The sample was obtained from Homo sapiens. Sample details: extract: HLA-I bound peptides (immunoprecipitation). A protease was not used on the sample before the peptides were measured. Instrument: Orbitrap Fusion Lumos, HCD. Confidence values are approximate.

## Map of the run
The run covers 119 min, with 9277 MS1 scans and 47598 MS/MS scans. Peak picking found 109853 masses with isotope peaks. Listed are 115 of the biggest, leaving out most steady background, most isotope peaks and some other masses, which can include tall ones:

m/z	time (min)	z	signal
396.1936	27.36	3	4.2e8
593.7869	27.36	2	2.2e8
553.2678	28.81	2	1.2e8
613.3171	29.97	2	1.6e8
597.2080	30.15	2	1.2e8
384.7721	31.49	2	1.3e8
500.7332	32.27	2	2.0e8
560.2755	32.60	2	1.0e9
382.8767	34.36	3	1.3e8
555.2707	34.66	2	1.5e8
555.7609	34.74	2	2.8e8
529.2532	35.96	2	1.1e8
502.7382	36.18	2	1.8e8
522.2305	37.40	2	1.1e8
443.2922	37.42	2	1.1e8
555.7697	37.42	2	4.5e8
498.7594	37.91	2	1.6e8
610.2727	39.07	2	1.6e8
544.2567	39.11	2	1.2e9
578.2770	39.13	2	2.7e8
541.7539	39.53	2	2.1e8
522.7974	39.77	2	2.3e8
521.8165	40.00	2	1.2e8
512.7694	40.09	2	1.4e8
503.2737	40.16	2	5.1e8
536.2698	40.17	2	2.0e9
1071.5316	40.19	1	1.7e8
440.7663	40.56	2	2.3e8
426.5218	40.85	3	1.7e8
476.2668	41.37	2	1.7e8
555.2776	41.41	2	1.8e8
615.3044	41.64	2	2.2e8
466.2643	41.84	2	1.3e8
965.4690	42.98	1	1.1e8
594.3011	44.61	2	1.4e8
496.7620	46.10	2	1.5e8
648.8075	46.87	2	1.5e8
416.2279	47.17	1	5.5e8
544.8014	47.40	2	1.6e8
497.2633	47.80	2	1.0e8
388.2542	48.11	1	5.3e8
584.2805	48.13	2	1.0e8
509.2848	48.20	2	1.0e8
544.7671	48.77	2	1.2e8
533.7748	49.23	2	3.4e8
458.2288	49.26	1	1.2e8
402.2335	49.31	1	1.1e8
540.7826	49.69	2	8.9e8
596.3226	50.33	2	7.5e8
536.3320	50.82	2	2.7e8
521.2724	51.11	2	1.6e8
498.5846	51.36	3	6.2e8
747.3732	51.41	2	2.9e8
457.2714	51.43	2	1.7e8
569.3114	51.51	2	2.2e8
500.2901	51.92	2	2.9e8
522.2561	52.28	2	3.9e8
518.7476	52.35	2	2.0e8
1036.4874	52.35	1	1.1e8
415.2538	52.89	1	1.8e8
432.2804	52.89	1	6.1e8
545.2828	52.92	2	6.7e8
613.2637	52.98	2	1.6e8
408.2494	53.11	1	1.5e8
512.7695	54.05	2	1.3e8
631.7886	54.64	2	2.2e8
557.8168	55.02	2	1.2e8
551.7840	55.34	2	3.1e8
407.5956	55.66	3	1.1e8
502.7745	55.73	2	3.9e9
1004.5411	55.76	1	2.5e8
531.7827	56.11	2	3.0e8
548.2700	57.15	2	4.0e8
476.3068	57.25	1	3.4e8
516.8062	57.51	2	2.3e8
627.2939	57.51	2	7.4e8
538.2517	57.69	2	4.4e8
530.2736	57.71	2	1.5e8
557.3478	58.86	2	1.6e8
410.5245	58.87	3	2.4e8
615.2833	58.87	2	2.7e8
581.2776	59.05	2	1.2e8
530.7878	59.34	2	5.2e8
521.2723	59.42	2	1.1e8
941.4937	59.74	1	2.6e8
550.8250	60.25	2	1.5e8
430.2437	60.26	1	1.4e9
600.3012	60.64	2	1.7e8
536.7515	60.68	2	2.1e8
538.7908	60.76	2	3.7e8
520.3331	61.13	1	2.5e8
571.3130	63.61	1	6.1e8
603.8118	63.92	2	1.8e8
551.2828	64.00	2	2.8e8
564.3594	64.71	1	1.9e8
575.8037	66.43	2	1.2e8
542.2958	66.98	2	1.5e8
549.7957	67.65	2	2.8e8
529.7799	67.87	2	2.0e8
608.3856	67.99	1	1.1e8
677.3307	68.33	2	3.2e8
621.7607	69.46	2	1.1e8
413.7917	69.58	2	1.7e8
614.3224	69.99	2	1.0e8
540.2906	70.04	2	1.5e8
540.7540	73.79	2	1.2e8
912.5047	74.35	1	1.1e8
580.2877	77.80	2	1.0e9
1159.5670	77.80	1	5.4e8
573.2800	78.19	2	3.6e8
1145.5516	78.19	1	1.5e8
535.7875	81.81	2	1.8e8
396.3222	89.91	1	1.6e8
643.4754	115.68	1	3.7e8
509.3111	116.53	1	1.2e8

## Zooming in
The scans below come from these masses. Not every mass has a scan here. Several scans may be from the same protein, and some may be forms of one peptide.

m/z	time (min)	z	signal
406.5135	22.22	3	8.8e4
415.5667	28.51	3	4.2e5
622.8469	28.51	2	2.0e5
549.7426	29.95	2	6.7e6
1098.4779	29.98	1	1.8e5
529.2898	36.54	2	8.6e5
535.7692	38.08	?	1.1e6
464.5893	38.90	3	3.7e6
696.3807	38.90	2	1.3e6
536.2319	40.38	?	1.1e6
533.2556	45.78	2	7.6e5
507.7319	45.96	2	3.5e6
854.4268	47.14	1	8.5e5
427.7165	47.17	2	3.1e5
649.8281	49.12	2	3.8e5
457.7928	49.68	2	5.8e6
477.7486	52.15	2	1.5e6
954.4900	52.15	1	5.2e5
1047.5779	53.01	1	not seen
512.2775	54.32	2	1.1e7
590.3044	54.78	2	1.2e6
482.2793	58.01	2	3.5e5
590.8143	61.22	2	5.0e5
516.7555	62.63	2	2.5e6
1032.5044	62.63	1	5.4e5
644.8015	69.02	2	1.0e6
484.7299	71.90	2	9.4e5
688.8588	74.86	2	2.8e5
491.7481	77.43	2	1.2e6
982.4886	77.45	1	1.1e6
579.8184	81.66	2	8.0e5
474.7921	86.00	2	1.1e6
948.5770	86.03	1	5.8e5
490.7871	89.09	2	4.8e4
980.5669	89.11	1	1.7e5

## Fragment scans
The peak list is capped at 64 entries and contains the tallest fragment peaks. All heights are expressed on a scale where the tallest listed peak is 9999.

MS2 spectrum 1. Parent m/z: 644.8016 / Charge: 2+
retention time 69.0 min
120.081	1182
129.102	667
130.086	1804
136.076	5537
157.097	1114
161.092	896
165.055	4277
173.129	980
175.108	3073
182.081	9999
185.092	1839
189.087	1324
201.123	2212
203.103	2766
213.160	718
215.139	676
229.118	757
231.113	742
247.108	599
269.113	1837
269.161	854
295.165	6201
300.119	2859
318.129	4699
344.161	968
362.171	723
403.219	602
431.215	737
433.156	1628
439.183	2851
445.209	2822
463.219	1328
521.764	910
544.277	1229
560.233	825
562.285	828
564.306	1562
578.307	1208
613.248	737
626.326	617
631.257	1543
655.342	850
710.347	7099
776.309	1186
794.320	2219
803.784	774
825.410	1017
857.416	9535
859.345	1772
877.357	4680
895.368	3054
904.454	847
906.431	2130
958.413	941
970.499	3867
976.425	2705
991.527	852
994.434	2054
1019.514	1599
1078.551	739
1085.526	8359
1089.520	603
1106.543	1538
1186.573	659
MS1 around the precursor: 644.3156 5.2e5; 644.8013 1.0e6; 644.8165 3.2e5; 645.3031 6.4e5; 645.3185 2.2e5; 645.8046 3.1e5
Assignments:
m/z 136.076: Y immonium
m/z 161.092: a2
m/z 182.081: y1
m/z 189.087: b2
m/z 295.165: y2
m/z 300.119: b3-H2O
m/z 318.129: b3
m/z 344.161: int PTY-H2O
m/z 362.171: int PTY
m/z 433.156: b4
m/z 463.219: int PTYT
m/z 562.285: int PTYTV
m/z 613.248: b6-H2O
m/z 631.257: b6
m/z 776.309: b7-H2O
m/z 794.320: b7
m/z 877.357: b8-H2O
m/z 895.368: b8
m/z 976.425: b9-H2O
m/z 994.434: b9
m/z 1089.520: b10-H2O
Putative IDs:
#1 TSEDPTYTVLY | 99%
Apparently also in the isolation window: TTDLFGRDLSY (2+), giving b2 203.103, y2 269.113, b4 431.215, y6 710.347, y7 857.416, b8 906.431, y8 970.499, b9 1019.514, y9 1085.526, b10 1106.543, y10 1186.573

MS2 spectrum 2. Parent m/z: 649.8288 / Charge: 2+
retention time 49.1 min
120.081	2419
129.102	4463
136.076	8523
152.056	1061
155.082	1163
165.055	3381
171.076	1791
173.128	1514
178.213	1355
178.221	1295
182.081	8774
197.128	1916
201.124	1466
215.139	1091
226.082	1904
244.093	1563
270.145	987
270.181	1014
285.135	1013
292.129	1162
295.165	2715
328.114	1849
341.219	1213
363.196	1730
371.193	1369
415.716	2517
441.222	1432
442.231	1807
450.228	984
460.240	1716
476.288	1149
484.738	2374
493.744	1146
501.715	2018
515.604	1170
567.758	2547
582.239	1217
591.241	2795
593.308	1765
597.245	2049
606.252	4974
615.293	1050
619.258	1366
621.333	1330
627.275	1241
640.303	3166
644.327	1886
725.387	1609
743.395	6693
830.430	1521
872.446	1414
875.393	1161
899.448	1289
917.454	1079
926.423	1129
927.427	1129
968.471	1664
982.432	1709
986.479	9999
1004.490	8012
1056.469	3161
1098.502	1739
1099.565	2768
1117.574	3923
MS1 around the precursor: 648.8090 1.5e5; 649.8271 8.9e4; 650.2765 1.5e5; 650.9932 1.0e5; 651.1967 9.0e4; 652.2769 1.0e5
Assignments:
m/z 136.076: Y immonium
m/z 173.128: int SL-CO
m/z 182.081: y1
m/z 201.124: int SL
m/z 295.165: y2
m/z 363.196: b7-H2O^2
m/z 371.193: int PSVS
m/z 415.716: b8^2
m/z 442.231: b4-H2O
m/z 450.228: b9-H2O^2
m/z 460.240: b4
m/z 493.744: b10-H2O^2
m/z 644.327: b6
m/z 725.387: b7-H2O
m/z 743.395: b7
m/z 830.430: b8
m/z 899.448: b9-H2O
m/z 917.454: b9
m/z 986.479: b10-H2O
m/z 1004.490: b10
m/z 1099.565: b11-H2O
m/z 1117.574: b11
Putative IDs:
#1 KTETPSVSSSLY | 99%

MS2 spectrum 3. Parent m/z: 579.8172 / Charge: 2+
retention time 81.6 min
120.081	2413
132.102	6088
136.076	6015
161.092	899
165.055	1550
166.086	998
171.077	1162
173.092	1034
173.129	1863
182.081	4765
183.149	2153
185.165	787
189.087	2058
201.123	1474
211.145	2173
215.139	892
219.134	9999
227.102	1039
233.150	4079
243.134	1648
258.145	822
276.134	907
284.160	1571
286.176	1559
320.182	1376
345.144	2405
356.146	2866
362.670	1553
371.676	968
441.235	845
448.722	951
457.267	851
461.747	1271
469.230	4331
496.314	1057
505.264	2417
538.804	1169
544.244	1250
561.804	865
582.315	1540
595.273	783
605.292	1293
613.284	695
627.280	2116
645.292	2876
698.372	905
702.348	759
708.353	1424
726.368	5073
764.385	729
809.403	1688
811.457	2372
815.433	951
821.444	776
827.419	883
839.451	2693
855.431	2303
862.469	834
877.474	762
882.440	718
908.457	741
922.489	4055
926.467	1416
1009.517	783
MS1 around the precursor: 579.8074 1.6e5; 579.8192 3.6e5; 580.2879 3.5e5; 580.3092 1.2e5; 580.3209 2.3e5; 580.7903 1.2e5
Assignments:
m/z 132.102: y1
m/z 183.149: a2
m/z 201.123: y2-H2O
m/z 211.145: b2
m/z 219.134: y2
m/z 258.145: int ISG
m/z 320.182: y3
m/z 356.146: int PEE
m/z 441.235: a4
m/z 469.230: b4
m/z 582.315: b5
m/z 613.284: int PEEISG
m/z 698.372: a7
m/z 708.353: b7-H2O
m/z 726.368: b7
m/z 811.457: a8
m/z 821.444: b8-H2O
m/z 839.451: b8
m/z 922.489: b9-H2O
m/z 1009.517: b10-H2O
Putative IDs:
#1 LPEEISGLTSL | 99%

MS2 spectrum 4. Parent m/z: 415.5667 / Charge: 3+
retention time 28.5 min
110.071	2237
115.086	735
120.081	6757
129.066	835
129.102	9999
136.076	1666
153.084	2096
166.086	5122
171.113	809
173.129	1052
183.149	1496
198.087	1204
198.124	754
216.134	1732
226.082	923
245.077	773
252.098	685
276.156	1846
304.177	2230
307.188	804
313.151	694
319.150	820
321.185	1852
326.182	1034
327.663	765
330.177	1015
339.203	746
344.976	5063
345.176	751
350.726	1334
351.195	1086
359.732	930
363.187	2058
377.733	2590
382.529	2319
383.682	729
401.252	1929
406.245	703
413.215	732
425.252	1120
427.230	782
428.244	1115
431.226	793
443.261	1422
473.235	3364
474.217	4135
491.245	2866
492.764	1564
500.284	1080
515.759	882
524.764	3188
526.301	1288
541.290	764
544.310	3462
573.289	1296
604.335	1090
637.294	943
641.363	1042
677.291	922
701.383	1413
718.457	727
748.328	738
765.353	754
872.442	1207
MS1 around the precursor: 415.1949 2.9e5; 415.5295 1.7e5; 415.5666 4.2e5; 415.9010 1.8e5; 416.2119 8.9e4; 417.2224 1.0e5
Assignments:
m/z 276.156: y2
m/z 313.151: b3-NH3
m/z 321.185: b6^2
m/z 330.177: b3
m/z 339.203: int PIQ
m/z 345.176: y3-H2O
m/z 351.195: y6^2
m/z 363.187: y3
m/z 425.252: b4-H2O
m/z 443.261: b4
m/z 473.235: y4-H2O
m/z 474.217: y4-NH3
m/z 491.245: y4
m/z 526.301: b5-H2O
m/z 544.310: b5
m/z 604.335: y5
m/z 641.363: b6
m/z 701.383: y6
Putative IDs:
#1 SNKITPIQSKE | 98%

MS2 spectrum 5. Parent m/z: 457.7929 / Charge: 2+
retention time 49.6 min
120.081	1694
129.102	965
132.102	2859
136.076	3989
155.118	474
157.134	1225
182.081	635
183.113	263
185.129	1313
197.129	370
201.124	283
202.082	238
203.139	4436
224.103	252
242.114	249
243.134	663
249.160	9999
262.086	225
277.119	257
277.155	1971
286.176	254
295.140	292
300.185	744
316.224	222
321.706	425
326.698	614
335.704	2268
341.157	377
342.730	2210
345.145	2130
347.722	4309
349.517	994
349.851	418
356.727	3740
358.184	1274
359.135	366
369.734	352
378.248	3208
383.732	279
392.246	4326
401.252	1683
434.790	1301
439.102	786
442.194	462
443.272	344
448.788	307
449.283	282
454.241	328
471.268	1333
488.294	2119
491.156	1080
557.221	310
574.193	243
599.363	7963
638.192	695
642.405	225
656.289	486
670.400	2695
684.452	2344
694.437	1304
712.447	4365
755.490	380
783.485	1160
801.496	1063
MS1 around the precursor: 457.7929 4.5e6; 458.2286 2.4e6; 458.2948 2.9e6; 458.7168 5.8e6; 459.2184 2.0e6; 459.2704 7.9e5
Assignments:
m/z 132.102: y1
m/z 185.129: y2-H2O
m/z 202.082: b2
m/z 203.139: y2
m/z 300.185: b5^2
m/z 316.224: y3
m/z 341.157: b3-NH3
m/z 347.722: b6-H2O^2
m/z 356.727: b6^2
m/z 358.184: b3
m/z 383.732: b7-NH3^2
m/z 392.246: b7^2
m/z 443.272: a4
m/z 448.788: prec-H2O^2
m/z 449.283: prec-NH3^2
m/z 454.241: b4-NH3
m/z 471.268: b4
m/z 599.363: b5
m/z 684.452: a6
m/z 694.437: b6-H2O
m/z 712.447: b6
m/z 755.490: a7
m/z 783.485: b7
Putative IDs:
#1 SNRLKIAL | 99%

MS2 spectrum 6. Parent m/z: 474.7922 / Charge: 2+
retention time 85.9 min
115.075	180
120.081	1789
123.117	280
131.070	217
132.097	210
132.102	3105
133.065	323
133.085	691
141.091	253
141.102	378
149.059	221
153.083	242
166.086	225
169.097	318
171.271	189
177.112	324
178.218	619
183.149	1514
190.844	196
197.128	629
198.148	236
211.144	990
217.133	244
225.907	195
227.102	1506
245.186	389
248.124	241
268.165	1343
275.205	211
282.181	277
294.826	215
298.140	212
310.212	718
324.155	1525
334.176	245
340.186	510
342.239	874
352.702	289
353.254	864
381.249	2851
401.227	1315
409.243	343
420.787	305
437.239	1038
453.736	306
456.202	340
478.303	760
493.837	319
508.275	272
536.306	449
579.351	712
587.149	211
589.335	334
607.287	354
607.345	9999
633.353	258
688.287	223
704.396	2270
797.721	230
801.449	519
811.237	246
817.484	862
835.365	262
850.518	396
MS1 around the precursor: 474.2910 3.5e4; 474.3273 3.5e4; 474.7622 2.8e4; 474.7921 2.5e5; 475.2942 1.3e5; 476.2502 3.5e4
Assignments:
m/z 132.102: y1
m/z 141.102: a2
m/z 169.097: b2
m/z 183.149: int LP-CO
m/z 197.128: int PV
m/z 211.144: int LP
m/z 227.102: int PE
m/z 245.186: y2
m/z 268.165: b3
m/z 310.212: int PVL
m/z 324.155: int PEP
m/z 340.186: int LPE
m/z 342.239: y3
m/z 353.254: a4
m/z 381.249: b4
m/z 437.239: int LPEP
m/z 478.303: b5
m/z 536.306: int PVLPE
m/z 579.351: a6
m/z 589.335: b6-H2O
m/z 607.345: b6
m/z 704.396: b7
m/z 817.484: b8
Putative IDs:
#1 APVLPEPIL | 95%

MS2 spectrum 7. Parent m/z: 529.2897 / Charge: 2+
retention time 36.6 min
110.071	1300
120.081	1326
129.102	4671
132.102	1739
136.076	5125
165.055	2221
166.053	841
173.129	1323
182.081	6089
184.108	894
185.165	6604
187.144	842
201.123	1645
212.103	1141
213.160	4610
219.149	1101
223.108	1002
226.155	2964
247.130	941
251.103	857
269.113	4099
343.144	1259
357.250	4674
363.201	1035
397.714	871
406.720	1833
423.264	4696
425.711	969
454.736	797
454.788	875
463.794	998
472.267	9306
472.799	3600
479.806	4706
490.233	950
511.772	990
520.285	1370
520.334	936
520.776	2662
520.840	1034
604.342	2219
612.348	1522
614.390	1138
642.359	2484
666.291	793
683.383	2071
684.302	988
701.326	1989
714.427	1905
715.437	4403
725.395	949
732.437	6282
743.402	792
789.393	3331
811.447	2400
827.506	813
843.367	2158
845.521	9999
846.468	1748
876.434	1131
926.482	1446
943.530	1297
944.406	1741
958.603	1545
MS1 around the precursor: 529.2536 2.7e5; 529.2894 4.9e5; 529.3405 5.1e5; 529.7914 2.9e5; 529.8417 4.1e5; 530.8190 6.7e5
Assignments:
m/z 132.102: y1
m/z 184.108: a2
m/z 212.103: b2
m/z 343.144: b3
m/z 357.250: y3
m/z 454.736: b8-H2O^2
m/z 472.267: y8^2
m/z 490.233: int MTKE
m/z 520.285: prec-H2O^2
m/z 520.776: prec-NH3^2
m/z 614.390: y5
m/z 684.302: b6-NH3
m/z 701.326: b6
m/z 715.437: y6
m/z 846.468: y7
m/z 926.482: b8
m/z 943.530: y8
Putative IDs:
#1 NPMTKEPKL | 99%

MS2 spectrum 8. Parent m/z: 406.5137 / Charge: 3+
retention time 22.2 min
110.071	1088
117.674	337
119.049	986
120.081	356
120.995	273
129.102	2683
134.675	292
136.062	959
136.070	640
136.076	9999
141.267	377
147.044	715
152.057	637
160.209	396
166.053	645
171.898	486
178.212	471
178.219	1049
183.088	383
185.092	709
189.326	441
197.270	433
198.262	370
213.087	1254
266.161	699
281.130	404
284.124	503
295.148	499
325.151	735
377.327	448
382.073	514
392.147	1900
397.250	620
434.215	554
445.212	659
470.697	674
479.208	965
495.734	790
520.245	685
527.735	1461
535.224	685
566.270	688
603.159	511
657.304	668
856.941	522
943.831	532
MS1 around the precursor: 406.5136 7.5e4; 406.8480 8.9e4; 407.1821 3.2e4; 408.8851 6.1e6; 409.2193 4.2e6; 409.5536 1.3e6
Assignments:
m/z 110.071: H immonium
m/z 136.076: Y immonium
m/z 166.053: y1
m/z 185.092: int PD-CO
m/z 213.087: int PD
m/z 266.161: int HK
m/z 284.124: int PDA
m/z 392.147: y3
m/z 470.697: y8-NH3^2
m/z 479.208: y8^2
m/z 495.734: y9-CH4SO^2
m/z 520.245: y4
m/z 527.735: y9^2
m/z 535.224: int PDANH
m/z 657.304: y5
Putative IDs:
#1 YPDANHKPEM(+15.99) | 99%

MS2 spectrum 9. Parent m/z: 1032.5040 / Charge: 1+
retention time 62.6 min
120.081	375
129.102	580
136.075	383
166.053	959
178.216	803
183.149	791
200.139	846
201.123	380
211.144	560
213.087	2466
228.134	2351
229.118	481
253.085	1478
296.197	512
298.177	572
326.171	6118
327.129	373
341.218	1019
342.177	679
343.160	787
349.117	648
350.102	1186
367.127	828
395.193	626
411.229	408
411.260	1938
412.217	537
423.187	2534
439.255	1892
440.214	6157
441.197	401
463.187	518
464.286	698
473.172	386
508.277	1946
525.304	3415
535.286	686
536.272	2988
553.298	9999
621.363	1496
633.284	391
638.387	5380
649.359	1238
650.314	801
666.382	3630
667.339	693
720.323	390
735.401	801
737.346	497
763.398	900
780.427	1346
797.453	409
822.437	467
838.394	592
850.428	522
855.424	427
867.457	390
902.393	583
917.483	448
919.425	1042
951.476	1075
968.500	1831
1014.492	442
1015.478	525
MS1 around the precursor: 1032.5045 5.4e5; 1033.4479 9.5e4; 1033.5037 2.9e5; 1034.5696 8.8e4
Assignments:
m/z 166.053: y1
m/z 183.149: a2
m/z 200.139: int LN-CO
m/z 201.123: int DL-CO
m/z 211.144: b2
m/z 213.087: int PD
m/z 228.134: int LN
m/z 229.118: int DL
m/z 253.085: y2
m/z 298.177: a3
m/z 326.171: b3
m/z 341.218: int LNI
m/z 342.177: int NIN
m/z 343.160: int DLN
m/z 349.117: y3-H2O
m/z 367.127: y3
m/z 411.260: a4
m/z 439.255: b4
m/z 440.214: int PDLN
m/z 463.187: y4-NH3
m/z 525.304: a5
m/z 535.286: b5-H2O
m/z 536.272: b5-NH3
m/z 553.298: b5
m/z 638.387: a6
m/z 649.359: b6-NH3
m/z 666.382: b6
m/z 667.339: int PDLNIN
m/z 763.398: b7-NH3
m/z 780.427: b7
m/z 850.428: b8-NH3
m/z 855.424: y8-CH4SO
m/z 867.457: b8
m/z 902.393: y8-NH3
m/z 919.425: y8
m/z 968.500: prec-CH4SO
m/z 1014.492: prec-H2O
m/z 1015.478: prec-NH3
Putative IDs:
#1 LPDLNINSM(+15.99) | 99%

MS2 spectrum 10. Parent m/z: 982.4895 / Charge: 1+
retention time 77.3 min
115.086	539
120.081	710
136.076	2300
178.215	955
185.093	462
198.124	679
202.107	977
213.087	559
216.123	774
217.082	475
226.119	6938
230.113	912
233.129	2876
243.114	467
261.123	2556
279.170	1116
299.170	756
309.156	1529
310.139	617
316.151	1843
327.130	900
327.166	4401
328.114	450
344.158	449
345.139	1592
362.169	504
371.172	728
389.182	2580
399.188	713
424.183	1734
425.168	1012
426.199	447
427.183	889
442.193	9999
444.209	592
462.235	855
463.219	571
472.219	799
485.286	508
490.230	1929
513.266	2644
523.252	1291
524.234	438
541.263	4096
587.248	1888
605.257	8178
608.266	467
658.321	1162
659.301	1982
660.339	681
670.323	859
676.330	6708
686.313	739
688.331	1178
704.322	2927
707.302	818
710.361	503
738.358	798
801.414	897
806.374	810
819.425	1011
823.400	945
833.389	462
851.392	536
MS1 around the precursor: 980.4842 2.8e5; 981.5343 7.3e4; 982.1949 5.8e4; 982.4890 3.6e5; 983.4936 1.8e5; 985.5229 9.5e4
Assignments:
m/z 120.081: F immonium
m/z 136.076: Y immonium
m/z 233.129: a2
m/z 261.123: b2
m/z 279.170: y2
m/z 309.156: int PQT-H2O
m/z 316.151: int TDV
m/z 327.130: int QTD-H2O
m/z 327.166: int PQT
m/z 345.139: int QTD
m/z 362.169: int DVF
m/z 389.182: b3
m/z 442.193: int PQTD
m/z 444.209: int QTDV
m/z 462.235: a4
m/z 463.219: int TDVF
m/z 472.219: b4-H2O
m/z 490.230: b4
m/z 541.263: int PQTDV
m/z 587.248: b5-H2O
m/z 605.257: b5
m/z 676.330: a6
m/z 686.313: b6-H2O
m/z 688.331: int PQTDVF
m/z 704.322: b6
m/z 801.414: y7-H2O
m/z 819.425: y7
m/z 823.400: a7
m/z 833.389: b7-H2O
m/z 851.392: b7
Putative IDs:
#1 YPQTDVFL | 99%

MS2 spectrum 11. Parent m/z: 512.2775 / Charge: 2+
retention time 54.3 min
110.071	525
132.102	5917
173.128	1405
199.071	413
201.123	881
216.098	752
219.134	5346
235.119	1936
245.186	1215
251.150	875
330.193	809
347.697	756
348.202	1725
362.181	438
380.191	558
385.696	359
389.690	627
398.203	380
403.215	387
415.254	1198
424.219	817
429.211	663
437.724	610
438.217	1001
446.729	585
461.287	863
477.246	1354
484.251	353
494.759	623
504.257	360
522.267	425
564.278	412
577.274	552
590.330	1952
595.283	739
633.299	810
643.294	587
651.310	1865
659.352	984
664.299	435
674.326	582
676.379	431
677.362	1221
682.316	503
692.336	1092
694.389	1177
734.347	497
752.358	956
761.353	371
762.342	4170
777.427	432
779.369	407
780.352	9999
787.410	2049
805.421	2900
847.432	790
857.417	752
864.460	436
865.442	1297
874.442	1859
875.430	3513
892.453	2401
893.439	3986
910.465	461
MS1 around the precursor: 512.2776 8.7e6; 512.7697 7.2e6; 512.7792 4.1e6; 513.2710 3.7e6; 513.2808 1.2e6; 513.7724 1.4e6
Assignments:
m/z 110.071: H immonium
m/z 132.102: y1
m/z 201.123: y2-H2O
m/z 216.098: int SQ
m/z 219.134: y2
m/z 235.119: int PH
m/z 251.150: int HL
m/z 330.193: b3-H2O
m/z 348.202: b3
m/z 362.181: int HLE-H2O
m/z 380.191: int HLE
m/z 398.203: y7-H2O^2
m/z 403.215: b7^2
m/z 437.724: b8-H2O^2
m/z 438.217: b8-NH3^2
m/z 446.729: b8^2
m/z 461.287: b4
m/z 477.246: int PHLE
m/z 564.278: int PHLES
m/z 590.330: b5
m/z 659.352: b6-H2O
m/z 677.362: b6
m/z 692.336: int PHLESQ
m/z 777.427: a7
m/z 787.410: b7-H2O
m/z 805.421: b7
m/z 864.460: a8
m/z 874.442: b8-H2O
m/z 875.430: b8-NH3
m/z 892.453: b8
m/z 893.439: y8-NH3
m/z 910.465: y8
Putative IDs:
#1 LPHLESQSL | 95%

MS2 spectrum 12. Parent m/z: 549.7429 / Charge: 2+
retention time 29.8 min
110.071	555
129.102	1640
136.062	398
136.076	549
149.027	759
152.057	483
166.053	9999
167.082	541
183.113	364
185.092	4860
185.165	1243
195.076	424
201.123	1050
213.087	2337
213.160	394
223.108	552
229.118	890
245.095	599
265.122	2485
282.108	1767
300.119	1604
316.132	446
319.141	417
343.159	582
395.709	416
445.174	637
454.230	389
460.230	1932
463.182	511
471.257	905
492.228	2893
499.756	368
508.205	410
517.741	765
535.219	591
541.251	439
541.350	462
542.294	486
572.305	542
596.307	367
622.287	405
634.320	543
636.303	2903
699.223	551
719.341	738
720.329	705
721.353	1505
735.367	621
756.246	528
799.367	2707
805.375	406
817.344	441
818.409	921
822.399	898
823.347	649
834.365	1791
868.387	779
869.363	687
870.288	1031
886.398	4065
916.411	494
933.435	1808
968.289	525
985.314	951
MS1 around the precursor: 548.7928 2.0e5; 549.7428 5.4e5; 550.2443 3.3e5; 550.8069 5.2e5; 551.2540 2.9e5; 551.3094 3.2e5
Assignments:
m/z 136.076: Y immonium
m/z 166.053: y1
m/z 185.092: a2
m/z 195.076: b2-H2O
m/z 201.123: y2-CH4SO
m/z 213.087: b2
m/z 265.122: y2
m/z 282.108: b3-H2O
m/z 300.119: b3
m/z 343.159: int ENV
m/z 445.174: b4-H2O
m/z 460.230: y8-CH4SO^2
m/z 463.182: b4
m/z 471.257: int KENV
m/z 492.228: y8^2
m/z 508.205: y4
m/z 517.741: prec-CH4SO^2
m/z 572.305: y5-CH4SO
m/z 636.303: y5
m/z 719.341: int PSYKEN
m/z 735.367: y6-CH4SO
m/z 799.367: y6
m/z 817.344: b7-NH3
m/z 822.399: y7-CH4SO
m/z 834.365: b7
m/z 868.387: y7-H2O
m/z 869.363: y7-NH3
m/z 886.398: y7
m/z 916.411: b8-NH3
m/z 933.435: b8
Putative IDs:
#1 DPSYKENVM(+15.99) | 99%

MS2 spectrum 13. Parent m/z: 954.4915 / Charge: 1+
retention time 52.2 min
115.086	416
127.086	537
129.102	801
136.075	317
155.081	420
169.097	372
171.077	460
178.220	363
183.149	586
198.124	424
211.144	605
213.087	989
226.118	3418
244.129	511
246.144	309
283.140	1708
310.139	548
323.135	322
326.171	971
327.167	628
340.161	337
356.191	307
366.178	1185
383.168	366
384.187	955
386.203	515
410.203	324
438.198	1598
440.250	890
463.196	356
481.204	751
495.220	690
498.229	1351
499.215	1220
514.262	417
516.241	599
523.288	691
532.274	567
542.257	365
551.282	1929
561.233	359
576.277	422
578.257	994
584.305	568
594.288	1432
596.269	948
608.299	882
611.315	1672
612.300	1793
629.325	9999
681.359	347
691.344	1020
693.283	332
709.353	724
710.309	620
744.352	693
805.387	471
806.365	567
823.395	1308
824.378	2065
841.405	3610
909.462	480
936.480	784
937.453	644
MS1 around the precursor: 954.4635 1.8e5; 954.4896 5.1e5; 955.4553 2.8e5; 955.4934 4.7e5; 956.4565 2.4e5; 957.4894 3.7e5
Assignments:
m/z 183.149: a2
m/z 198.124: int PQ-CO
m/z 211.144: b2
m/z 213.087: int PD
m/z 226.118: int PQ
m/z 246.144: y2
m/z 283.140: int PQG
m/z 310.139: int PDP
m/z 326.171: b3
m/z 384.187: int PQGT
m/z 386.203: y4-H2O
m/z 438.198: int PDPQ
m/z 495.220: int PDPQG
m/z 498.229: int PQGTN
m/z 514.262: y5-H2O
m/z 523.288: a5
m/z 532.274: y5
m/z 551.282: b5
m/z 596.269: int PDPQGT
m/z 608.299: b6
m/z 611.315: y6-H2O
m/z 612.300: y6-NH3
m/z 629.325: y6
m/z 681.359: a7
m/z 691.344: b7-H2O
m/z 709.353: b7
m/z 744.352: y7
m/z 805.387: b8-H2O
m/z 806.365: b8-NH3
m/z 823.395: b8
m/z 824.378: y8-NH3
m/z 841.405: y8
m/z 936.480: prec-H2O
m/z 937.453: prec-NH3
Putative IDs:
#1 IPDPQGTNL | 99%

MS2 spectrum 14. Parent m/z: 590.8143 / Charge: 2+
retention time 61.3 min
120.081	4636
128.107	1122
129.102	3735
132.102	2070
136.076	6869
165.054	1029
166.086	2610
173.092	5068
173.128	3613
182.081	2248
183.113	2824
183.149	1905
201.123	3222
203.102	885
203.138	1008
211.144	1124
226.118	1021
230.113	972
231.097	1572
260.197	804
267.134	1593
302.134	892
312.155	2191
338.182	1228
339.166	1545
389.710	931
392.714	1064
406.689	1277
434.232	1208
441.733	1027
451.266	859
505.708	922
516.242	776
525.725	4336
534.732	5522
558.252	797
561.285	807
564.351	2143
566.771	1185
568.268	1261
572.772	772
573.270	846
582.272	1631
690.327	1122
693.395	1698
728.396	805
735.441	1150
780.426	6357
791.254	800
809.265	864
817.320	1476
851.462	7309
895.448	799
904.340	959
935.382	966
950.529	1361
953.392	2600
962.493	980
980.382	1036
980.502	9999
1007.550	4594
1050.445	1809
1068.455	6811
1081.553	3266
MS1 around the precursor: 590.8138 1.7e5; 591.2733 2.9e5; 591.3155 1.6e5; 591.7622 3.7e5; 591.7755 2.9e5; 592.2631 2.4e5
Assignments:
m/z 136.076: Y immonium
m/z 173.128: a2
m/z 182.081: y1
m/z 183.113: b2-H2O
m/z 201.123: b2
m/z 203.102: int TE-CO
m/z 231.097: int TE
m/z 302.134: int TEA
m/z 312.155: b3-H2O
m/z 338.182: y2
m/z 451.266: y3
m/z 564.351: y4
m/z 693.395: y5
m/z 780.426: y6
m/z 851.462: y7
m/z 962.493: y8-H2O
m/z 980.502: y8
m/z 1081.553: y9
Putative IDs:
#1 VTEASELLRY | 99%

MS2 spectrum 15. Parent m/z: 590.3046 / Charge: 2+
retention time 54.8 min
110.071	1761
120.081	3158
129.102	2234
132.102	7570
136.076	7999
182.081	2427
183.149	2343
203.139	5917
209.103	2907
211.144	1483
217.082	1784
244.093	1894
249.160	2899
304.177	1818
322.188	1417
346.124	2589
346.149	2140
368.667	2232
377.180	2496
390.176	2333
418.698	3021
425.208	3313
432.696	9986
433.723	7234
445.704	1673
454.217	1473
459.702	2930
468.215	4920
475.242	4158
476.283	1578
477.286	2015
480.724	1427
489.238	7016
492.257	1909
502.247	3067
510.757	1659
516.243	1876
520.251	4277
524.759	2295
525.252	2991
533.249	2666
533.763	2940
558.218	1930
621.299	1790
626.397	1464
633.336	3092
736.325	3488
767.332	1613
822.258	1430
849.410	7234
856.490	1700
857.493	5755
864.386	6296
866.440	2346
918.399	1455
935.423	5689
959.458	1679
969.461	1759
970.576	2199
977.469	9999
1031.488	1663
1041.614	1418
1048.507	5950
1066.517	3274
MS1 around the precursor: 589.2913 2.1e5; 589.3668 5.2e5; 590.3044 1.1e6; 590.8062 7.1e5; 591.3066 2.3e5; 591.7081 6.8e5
Assignments:
m/z 110.071: H immonium
m/z 132.102: y1
m/z 183.149: a2
m/z 203.139: y2
m/z 211.144: b2
m/z 217.082: int TD
m/z 244.093: int DQ
m/z 425.208: b8^2
m/z 480.724: b9-NH3^2
m/z 489.238: b9^2
m/z 492.257: a5
m/z 516.243: b10-NH3^2
m/z 520.251: b5
m/z 524.759: b10^2
m/z 525.252: y10-NH3^2
m/z 533.763: y10^2
m/z 621.299: int PDGHLT
m/z 633.336: b6
m/z 849.410: b8
m/z 959.458: b9-H2O
m/z 969.461: y9
m/z 977.469: b9
m/z 1031.488: b10-NH3
m/z 1048.507: b10
m/z 1066.517: y10
Putative IDs:
#1 LPDGHLTDQAL | 99%

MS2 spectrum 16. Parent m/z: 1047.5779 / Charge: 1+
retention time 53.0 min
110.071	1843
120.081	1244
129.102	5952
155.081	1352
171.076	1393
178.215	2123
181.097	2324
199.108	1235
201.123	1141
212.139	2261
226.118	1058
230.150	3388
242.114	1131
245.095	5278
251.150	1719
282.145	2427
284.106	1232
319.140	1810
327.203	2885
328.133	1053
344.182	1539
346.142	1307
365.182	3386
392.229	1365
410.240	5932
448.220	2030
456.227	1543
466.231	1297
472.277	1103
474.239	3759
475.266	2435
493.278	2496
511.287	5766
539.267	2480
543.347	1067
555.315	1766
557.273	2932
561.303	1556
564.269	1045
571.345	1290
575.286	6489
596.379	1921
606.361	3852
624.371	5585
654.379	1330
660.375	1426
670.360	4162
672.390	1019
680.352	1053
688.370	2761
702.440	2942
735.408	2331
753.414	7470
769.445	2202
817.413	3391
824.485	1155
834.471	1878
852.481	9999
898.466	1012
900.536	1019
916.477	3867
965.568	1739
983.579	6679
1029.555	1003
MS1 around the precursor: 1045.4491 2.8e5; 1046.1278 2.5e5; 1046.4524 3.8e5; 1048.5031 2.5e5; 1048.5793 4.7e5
Assignments:
m/z 181.097: b2-CH4SO
m/z 245.095: b2
m/z 282.145: b3-CH4SO
m/z 327.203: int PTK
m/z 344.182: int TIE
m/z 346.142: b3
m/z 410.240: b4-CH4SO
m/z 456.227: b4-H2O
m/z 472.277: int KTIE
m/z 474.239: b4
m/z 511.287: b5-CH4SO
m/z 557.273: b5-H2O
m/z 575.286: b5
m/z 624.371: b6-CH4SO
m/z 660.375: a6
m/z 670.360: b6-H2O
m/z 688.370: b6
m/z 702.440: y6
m/z 753.414: b7-CH4SO
m/z 817.413: b7
m/z 852.481: b8-CH4SO
m/z 898.466: b8-H2O
m/z 900.536: y8
m/z 916.477: b8
m/z 983.579: prec-CH4SO
Putative IDs:
#1 M(+15.99)PTKTIEVL | 99%

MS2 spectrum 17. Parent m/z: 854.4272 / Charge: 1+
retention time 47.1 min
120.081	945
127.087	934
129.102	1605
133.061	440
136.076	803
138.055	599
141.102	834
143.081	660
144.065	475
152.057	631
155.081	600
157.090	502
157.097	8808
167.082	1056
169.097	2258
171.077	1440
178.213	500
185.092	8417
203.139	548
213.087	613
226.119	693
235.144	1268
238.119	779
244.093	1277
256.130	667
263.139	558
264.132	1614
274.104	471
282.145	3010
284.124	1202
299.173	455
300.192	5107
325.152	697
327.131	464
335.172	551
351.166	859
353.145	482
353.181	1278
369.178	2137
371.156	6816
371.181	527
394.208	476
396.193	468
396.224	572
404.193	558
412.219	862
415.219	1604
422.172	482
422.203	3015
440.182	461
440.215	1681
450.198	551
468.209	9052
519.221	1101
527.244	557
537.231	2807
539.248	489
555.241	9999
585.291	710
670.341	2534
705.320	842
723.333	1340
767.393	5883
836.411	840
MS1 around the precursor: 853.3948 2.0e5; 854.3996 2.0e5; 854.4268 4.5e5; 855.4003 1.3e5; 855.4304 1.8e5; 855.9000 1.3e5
Assignments:
m/z 141.102: int PA-CO
m/z 157.097: a2
m/z 169.097: int PA
m/z 185.092: b2
m/z 203.139: y2
m/z 213.087: int DP
m/z 238.119: int PSA-H2O
m/z 256.130: int PSA
m/z 274.104: int SAD
m/z 282.145: b3
m/z 284.124: int ADP
m/z 300.192: y3
m/z 351.166: b4-H2O
m/z 353.181: int PPSA
m/z 369.178: b4
m/z 371.156: int PSAD
m/z 412.219: a5
m/z 415.219: y4
m/z 422.203: b5-H2O
m/z 440.215: b5
m/z 468.209: int PPSAD
m/z 527.244: a6
m/z 537.231: b6-H2O
m/z 539.248: int PSADPA
m/z 555.241: b6
m/z 670.341: y7
m/z 705.320: b8-H2O
m/z 723.333: b8
m/z 767.393: y8
m/z 836.411: prec-H2O
Putative IDs:
#1 SPPSADPAL | 99%

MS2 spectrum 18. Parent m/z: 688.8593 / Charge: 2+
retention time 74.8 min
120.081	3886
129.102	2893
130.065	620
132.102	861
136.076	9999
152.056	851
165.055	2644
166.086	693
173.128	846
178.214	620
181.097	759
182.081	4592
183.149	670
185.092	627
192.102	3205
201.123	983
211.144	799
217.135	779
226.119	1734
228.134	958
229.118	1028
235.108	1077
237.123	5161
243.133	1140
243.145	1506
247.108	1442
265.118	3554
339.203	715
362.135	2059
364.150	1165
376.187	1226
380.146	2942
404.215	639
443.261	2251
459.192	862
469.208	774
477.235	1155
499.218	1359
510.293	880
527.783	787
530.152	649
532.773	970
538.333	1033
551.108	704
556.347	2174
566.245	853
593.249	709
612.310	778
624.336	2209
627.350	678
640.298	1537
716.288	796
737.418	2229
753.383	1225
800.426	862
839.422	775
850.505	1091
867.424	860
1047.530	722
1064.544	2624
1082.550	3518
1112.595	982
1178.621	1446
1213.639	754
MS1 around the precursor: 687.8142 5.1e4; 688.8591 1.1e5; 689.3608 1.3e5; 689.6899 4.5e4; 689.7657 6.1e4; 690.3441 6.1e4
Assignments:
m/z 120.081: F immonium
m/z 136.076: Y immonium
m/z 173.128: int SI-CO
m/z 182.081: y1
m/z 201.123: int SI
m/z 228.134: int LN
m/z 237.123: a2
m/z 243.145: int NK
m/z 247.108: b2-H2O
m/z 265.118: b2
m/z 362.135: b3-H2O
m/z 364.150: int TDF
m/z 376.187: int DFL
m/z 380.146: b3
m/z 443.261: int LNKS
m/z 477.235: int TDFL
m/z 510.293: y4
m/z 532.773: b9-H2O^2
m/z 624.336: y5
m/z 640.298: b5
m/z 737.418: y6
m/z 753.383: b6
m/z 850.505: y7
m/z 867.424: b7
m/z 1064.544: b9-H2O
m/z 1082.550: b9
m/z 1112.595: y9
m/z 1178.621: b10-NH3
m/z 1213.639: y10
Putative IDs:
#1 YTDFLLNKSIY | 99%

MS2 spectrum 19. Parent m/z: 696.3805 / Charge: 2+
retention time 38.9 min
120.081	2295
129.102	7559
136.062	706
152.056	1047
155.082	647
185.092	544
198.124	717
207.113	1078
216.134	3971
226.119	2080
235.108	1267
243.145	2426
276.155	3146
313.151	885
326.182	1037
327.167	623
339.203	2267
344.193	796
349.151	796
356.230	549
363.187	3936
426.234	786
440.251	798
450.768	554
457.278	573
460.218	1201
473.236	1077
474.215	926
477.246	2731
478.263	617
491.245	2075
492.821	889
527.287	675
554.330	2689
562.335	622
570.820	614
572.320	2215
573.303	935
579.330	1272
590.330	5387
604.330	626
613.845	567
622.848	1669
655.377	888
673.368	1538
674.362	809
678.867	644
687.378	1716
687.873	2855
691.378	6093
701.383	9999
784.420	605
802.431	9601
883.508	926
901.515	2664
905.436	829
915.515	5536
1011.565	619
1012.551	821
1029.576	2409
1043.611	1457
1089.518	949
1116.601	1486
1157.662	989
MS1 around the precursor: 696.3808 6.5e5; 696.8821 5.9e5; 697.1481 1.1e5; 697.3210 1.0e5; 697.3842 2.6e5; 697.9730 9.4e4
Against scan 4, this peptide measures about 147.07 Da heavier. The peaks in common include that scan's y2, y3, y4, y5 and y6. Shifted by that mass: that scan's b3 to 477.246 (b4 here), b4 to 590.330 (b5 here), b5 to 691.378 (b6 here).
Assignments:
m/z 120.081: F immonium
m/z 198.124: int SK-H2O
m/z 207.113: a2
m/z 216.134: int SK
m/z 235.108: b2
m/z 243.145: int NK
m/z 276.155: y2
m/z 326.182: int QSK-H2O
m/z 339.203: int PIQ
m/z 344.193: int QSK
m/z 349.151: b3
m/z 356.230: int NKI
m/z 363.187: y3
m/z 426.234: int PIQS
m/z 440.251: int TPIQ
m/z 457.278: int NKIT
m/z 460.218: b4-NH3
m/z 473.236: y4-H2O
m/z 474.215: y4-NH3
m/z 477.246: b4
m/z 491.245: y4
m/z 554.330: int PIQSK
m/z 562.335: a5
m/z 570.820: y10-NH3^2
m/z 572.320: b5-H2O
m/z 573.303: b5-NH3
m/z 579.330: y10^2
m/z 590.330: b5
m/z 604.330: y5
m/z 613.845: b11-H2O^2
m/z 622.848: b11^2
m/z 673.368: b6-H2O
m/z 687.378: prec-H2O^2
m/z 687.873: prec-NH3^2
m/z 691.378: b6
m/z 701.383: y6
m/z 784.420: y7-H2O
m/z 802.431: y7
m/z 883.508: b8-H2O
m/z 901.515: b8
m/z 915.515: y8
m/z 1011.565: b9-H2O
m/z 1012.551: b9-NH3
m/z 1029.576: b9
m/z 1043.611: y9
m/z 1116.601: b10
m/z 1157.662: y10
Putative IDs:
#1 FSNKITPIQSKE | 99%

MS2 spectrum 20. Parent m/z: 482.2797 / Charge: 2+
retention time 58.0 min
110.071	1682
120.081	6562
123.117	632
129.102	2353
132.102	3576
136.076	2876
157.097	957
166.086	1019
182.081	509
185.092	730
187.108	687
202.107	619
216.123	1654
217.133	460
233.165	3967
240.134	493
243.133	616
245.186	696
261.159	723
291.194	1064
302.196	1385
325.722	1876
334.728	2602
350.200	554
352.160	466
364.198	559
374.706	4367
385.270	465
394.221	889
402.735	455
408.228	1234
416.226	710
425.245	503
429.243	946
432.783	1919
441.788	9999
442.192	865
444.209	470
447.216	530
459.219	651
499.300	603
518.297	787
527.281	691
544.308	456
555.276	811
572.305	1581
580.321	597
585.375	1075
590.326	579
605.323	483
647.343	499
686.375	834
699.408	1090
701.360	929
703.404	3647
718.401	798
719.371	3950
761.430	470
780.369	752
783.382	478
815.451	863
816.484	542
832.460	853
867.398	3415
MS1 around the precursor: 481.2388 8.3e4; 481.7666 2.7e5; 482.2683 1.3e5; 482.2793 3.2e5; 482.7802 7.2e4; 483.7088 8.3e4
Assignments:
m/z 120.081: F immonium
m/z 132.102: y1
m/z 233.165: a2
m/z 245.186: y2
m/z 261.159: b2
m/z 444.209: int ESNL
m/z 459.219: int KESN
m/z 518.297: b4
m/z 686.375: y6-NH3
m/z 701.360: b6-H2O
m/z 703.404: y6
m/z 719.371: b6
m/z 816.484: y7
m/z 832.460: b7
Putative IDs:
#1 FIKESNLL | 80%
#2 FLGKASDLL | 15%
The fragments do not clearly separate these candidates.

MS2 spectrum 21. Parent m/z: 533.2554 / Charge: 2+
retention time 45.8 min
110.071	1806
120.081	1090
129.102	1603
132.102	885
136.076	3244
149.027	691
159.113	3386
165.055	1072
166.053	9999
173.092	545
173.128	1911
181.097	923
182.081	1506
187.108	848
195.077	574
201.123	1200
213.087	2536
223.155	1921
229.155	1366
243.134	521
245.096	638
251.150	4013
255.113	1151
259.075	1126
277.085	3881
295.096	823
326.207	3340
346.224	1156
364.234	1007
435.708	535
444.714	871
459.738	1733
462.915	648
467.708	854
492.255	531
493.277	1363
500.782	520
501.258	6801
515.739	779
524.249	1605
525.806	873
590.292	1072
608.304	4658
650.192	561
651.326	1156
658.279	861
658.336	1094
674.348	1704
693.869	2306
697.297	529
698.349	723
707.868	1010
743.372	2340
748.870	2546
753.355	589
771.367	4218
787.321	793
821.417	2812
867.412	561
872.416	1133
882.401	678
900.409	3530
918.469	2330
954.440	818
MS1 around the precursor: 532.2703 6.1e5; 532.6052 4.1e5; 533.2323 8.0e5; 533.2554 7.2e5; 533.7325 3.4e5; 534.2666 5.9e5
Assignments:
m/z 120.081: F immonium
m/z 132.102: y1
m/z 181.097: b2-CH4SO
m/z 243.134: y2-NH3
m/z 245.096: b2
m/z 459.738: y7^2
m/z 467.708: b7^2
m/z 501.258: prec-CH4SO^2
m/z 524.249: prec-H2O^2
m/z 674.348: y5
m/z 821.417: y6
m/z 918.469: y7
Putative IDs:
#1 M(+15.99)PFEREQL | 90%

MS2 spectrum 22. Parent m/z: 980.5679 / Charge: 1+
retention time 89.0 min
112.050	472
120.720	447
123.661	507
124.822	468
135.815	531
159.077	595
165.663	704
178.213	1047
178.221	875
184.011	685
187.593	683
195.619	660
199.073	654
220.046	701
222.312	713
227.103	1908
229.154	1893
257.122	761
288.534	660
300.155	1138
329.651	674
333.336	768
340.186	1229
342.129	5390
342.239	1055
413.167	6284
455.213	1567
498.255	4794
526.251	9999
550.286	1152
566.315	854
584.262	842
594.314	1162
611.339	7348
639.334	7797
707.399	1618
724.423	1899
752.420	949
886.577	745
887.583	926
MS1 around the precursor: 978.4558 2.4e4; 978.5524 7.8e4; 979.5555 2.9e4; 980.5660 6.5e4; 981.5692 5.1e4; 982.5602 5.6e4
Assignments:
m/z 229.154: y2
m/z 300.155: int DAI
m/z 340.186: b3
m/z 342.129: int PED
m/z 342.239: y3
m/z 413.167: int PEDA
m/z 455.213: b4
m/z 498.255: a5
m/z 526.251: b5
m/z 611.339: a6
m/z 639.334: b6
m/z 724.423: a7
m/z 752.420: b7
Putative IDs:
#1 LPEDAILPL | 99%

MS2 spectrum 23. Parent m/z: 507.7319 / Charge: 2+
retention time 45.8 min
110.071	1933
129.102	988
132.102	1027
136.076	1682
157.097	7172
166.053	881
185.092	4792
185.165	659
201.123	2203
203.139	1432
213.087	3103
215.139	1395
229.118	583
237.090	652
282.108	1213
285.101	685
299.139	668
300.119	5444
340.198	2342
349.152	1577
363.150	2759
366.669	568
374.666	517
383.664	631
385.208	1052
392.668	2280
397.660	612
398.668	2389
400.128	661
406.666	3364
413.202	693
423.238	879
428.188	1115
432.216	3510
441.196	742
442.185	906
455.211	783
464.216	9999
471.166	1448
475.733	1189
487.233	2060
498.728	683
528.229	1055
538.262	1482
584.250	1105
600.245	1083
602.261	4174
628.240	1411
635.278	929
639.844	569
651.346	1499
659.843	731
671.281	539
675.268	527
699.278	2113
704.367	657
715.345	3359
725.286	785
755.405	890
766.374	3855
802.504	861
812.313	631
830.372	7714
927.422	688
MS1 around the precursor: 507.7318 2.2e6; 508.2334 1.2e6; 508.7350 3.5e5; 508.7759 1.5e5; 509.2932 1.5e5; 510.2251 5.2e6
Assignments:
m/z 110.071: H immonium
m/z 132.102: y1
m/z 157.097: a2
m/z 185.092: b2
m/z 201.123: int DL-CO
m/z 203.139: y2
m/z 213.087: int PD
m/z 229.118: int DL
m/z 282.108: b3-H2O
m/z 285.101: int M(+15.99)H
m/z 300.119: b3
m/z 340.198: y3
m/z 385.208: a4
m/z 397.660: b7-H2O^2
m/z 400.128: int DM(+15.99)H
m/z 406.666: b7^2
m/z 413.202: b4
m/z 423.238: y4-CH4SO
m/z 432.216: y8-CH4SO^2
m/z 441.196: int PDLD
m/z 442.185: b8^2
m/z 455.211: y8-H2O^2
m/z 464.216: y8^2
m/z 471.166: int DM(+15.99)HA
m/z 475.733: prec-CH4SO^2
m/z 487.233: y4
m/z 498.728: prec-H2O^2
m/z 528.229: b5
m/z 538.262: y5-CH4SO
m/z 584.250: y5-H2O
m/z 602.261: y5
m/z 651.346: y6-CH4SO
m/z 675.268: b6
m/z 715.345: y6
m/z 766.374: y7-CH4SO
m/z 830.372: y7
m/z 927.422: y8
Putative IDs:
#1 SPDLDM(+15.99)HAL | 99%

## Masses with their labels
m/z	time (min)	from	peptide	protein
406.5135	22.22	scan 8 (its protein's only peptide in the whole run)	YPDANHKPEM(+15.99)	MPI (rests on one peptide)
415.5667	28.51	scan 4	SNKITPIQSKE	AK4
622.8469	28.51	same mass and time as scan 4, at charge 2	SNKITPIQSKE	AK4
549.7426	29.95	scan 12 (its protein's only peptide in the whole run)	DPSYKENVM(+15.99)	UGT2B28 (or a close relative) (rests on one peptide)
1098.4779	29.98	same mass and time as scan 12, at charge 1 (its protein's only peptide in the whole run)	DPSYKENVM(+15.99)	UGT2B28 (or a close relative) (rests on one peptide)
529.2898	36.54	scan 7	NPMTKEPKL	UGGT1
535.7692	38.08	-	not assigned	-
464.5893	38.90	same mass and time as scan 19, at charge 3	FSNKITPIQSKE	AK4
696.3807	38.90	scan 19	FSNKITPIQSKE	AK4
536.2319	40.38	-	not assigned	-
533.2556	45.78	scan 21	M(+15.99)PFEREQL	UGGT1
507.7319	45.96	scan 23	SPDLDM(+15.99)HAL	HECTD2
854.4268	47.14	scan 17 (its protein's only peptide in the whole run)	SPPSADPAL	POLR2M (rests on one peptide)
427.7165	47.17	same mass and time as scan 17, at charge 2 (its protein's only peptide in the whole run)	SPPSADPAL	POLR2M (rests on one peptide)
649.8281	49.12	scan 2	KTETPSVSSSLY	ALMS1
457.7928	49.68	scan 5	SNRLKIAL	UNC13D
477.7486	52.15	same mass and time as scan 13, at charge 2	IPDPQGTNL	PTGS1
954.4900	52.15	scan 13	IPDPQGTNL	PTGS1
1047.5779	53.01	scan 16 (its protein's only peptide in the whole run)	M(+15.99)PTKTIEVL	MRPL48 (rests on one peptide)
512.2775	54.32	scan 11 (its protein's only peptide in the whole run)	LPHLESQSL	DCPS (rests on one peptide)
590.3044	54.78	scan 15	LPDGHLTDQAL	ALMS1
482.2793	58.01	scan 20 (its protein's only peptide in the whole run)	FIKESNLL (uncertain)	ZNF875, if the peptide is right (rests on one peptide)
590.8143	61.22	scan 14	VTEASELLRY	UNC13D
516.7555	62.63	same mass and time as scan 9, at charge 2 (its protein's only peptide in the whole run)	LPDLNINSM(+15.99)	ZNF480 (rests on one peptide)
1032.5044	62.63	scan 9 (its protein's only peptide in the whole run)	LPDLNINSM(+15.99)	ZNF480 (rests on one peptide)
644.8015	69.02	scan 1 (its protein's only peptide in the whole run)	TSEDPTYTVLY	FAM43A (rests on one peptide)
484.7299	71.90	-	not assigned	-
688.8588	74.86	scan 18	YTDFLLNKSIY	HECTD2
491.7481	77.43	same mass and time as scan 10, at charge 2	YPQTDVFL	RAC1 (or a close relative)
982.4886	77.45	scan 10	YPQTDVFL	RAC1 (or a close relative)
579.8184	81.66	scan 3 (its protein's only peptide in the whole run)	LPEEISGLTSL	LRRC1 (rests on one peptide)
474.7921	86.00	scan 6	APVLPEPIL	HECTD2
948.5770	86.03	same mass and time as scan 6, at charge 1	APVLPEPIL	HECTD2
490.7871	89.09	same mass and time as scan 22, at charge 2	LPEDAILPL	UNC13D
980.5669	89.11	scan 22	LPEDAILPL	UNC13D

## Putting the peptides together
- Scans 2 and 15: 2 peptides of Centrosome-associated protein ALMS1 (ALMS1, Q8TCU4). These scans cover residues 683-693 and 1701-1712 of its 4168 residues.
- Scans 4 and 19: 2 peptides of Adenylate kinase 4, mitochondrial (AK4, P27144). These scans cover residues 210-221 of its 223 residues.
- Scans 5, 14 and 22: 3 peptides of Protein unc-13 homolog D (UNC13D, Q70J99). These scans cover residues 75-84, 786-794 and 843-850 of its 1090 residues.
- Scans 6, 18 and 23: 3 peptides of Probable E3 ubiquitin-protein ligase HECTD2 (HECTD2, Q5U5R9). These scans cover residues 117-125, 620-630 and 664-672 of its 776 residues.
- Scans 7 and 21: 2 peptides of UDP-glucose:glycoprotein glucosyltransferase 1 (UGGT1, Q9NYU2). These scans cover residues 639-646 and 1495-1503 of its 1555 residues.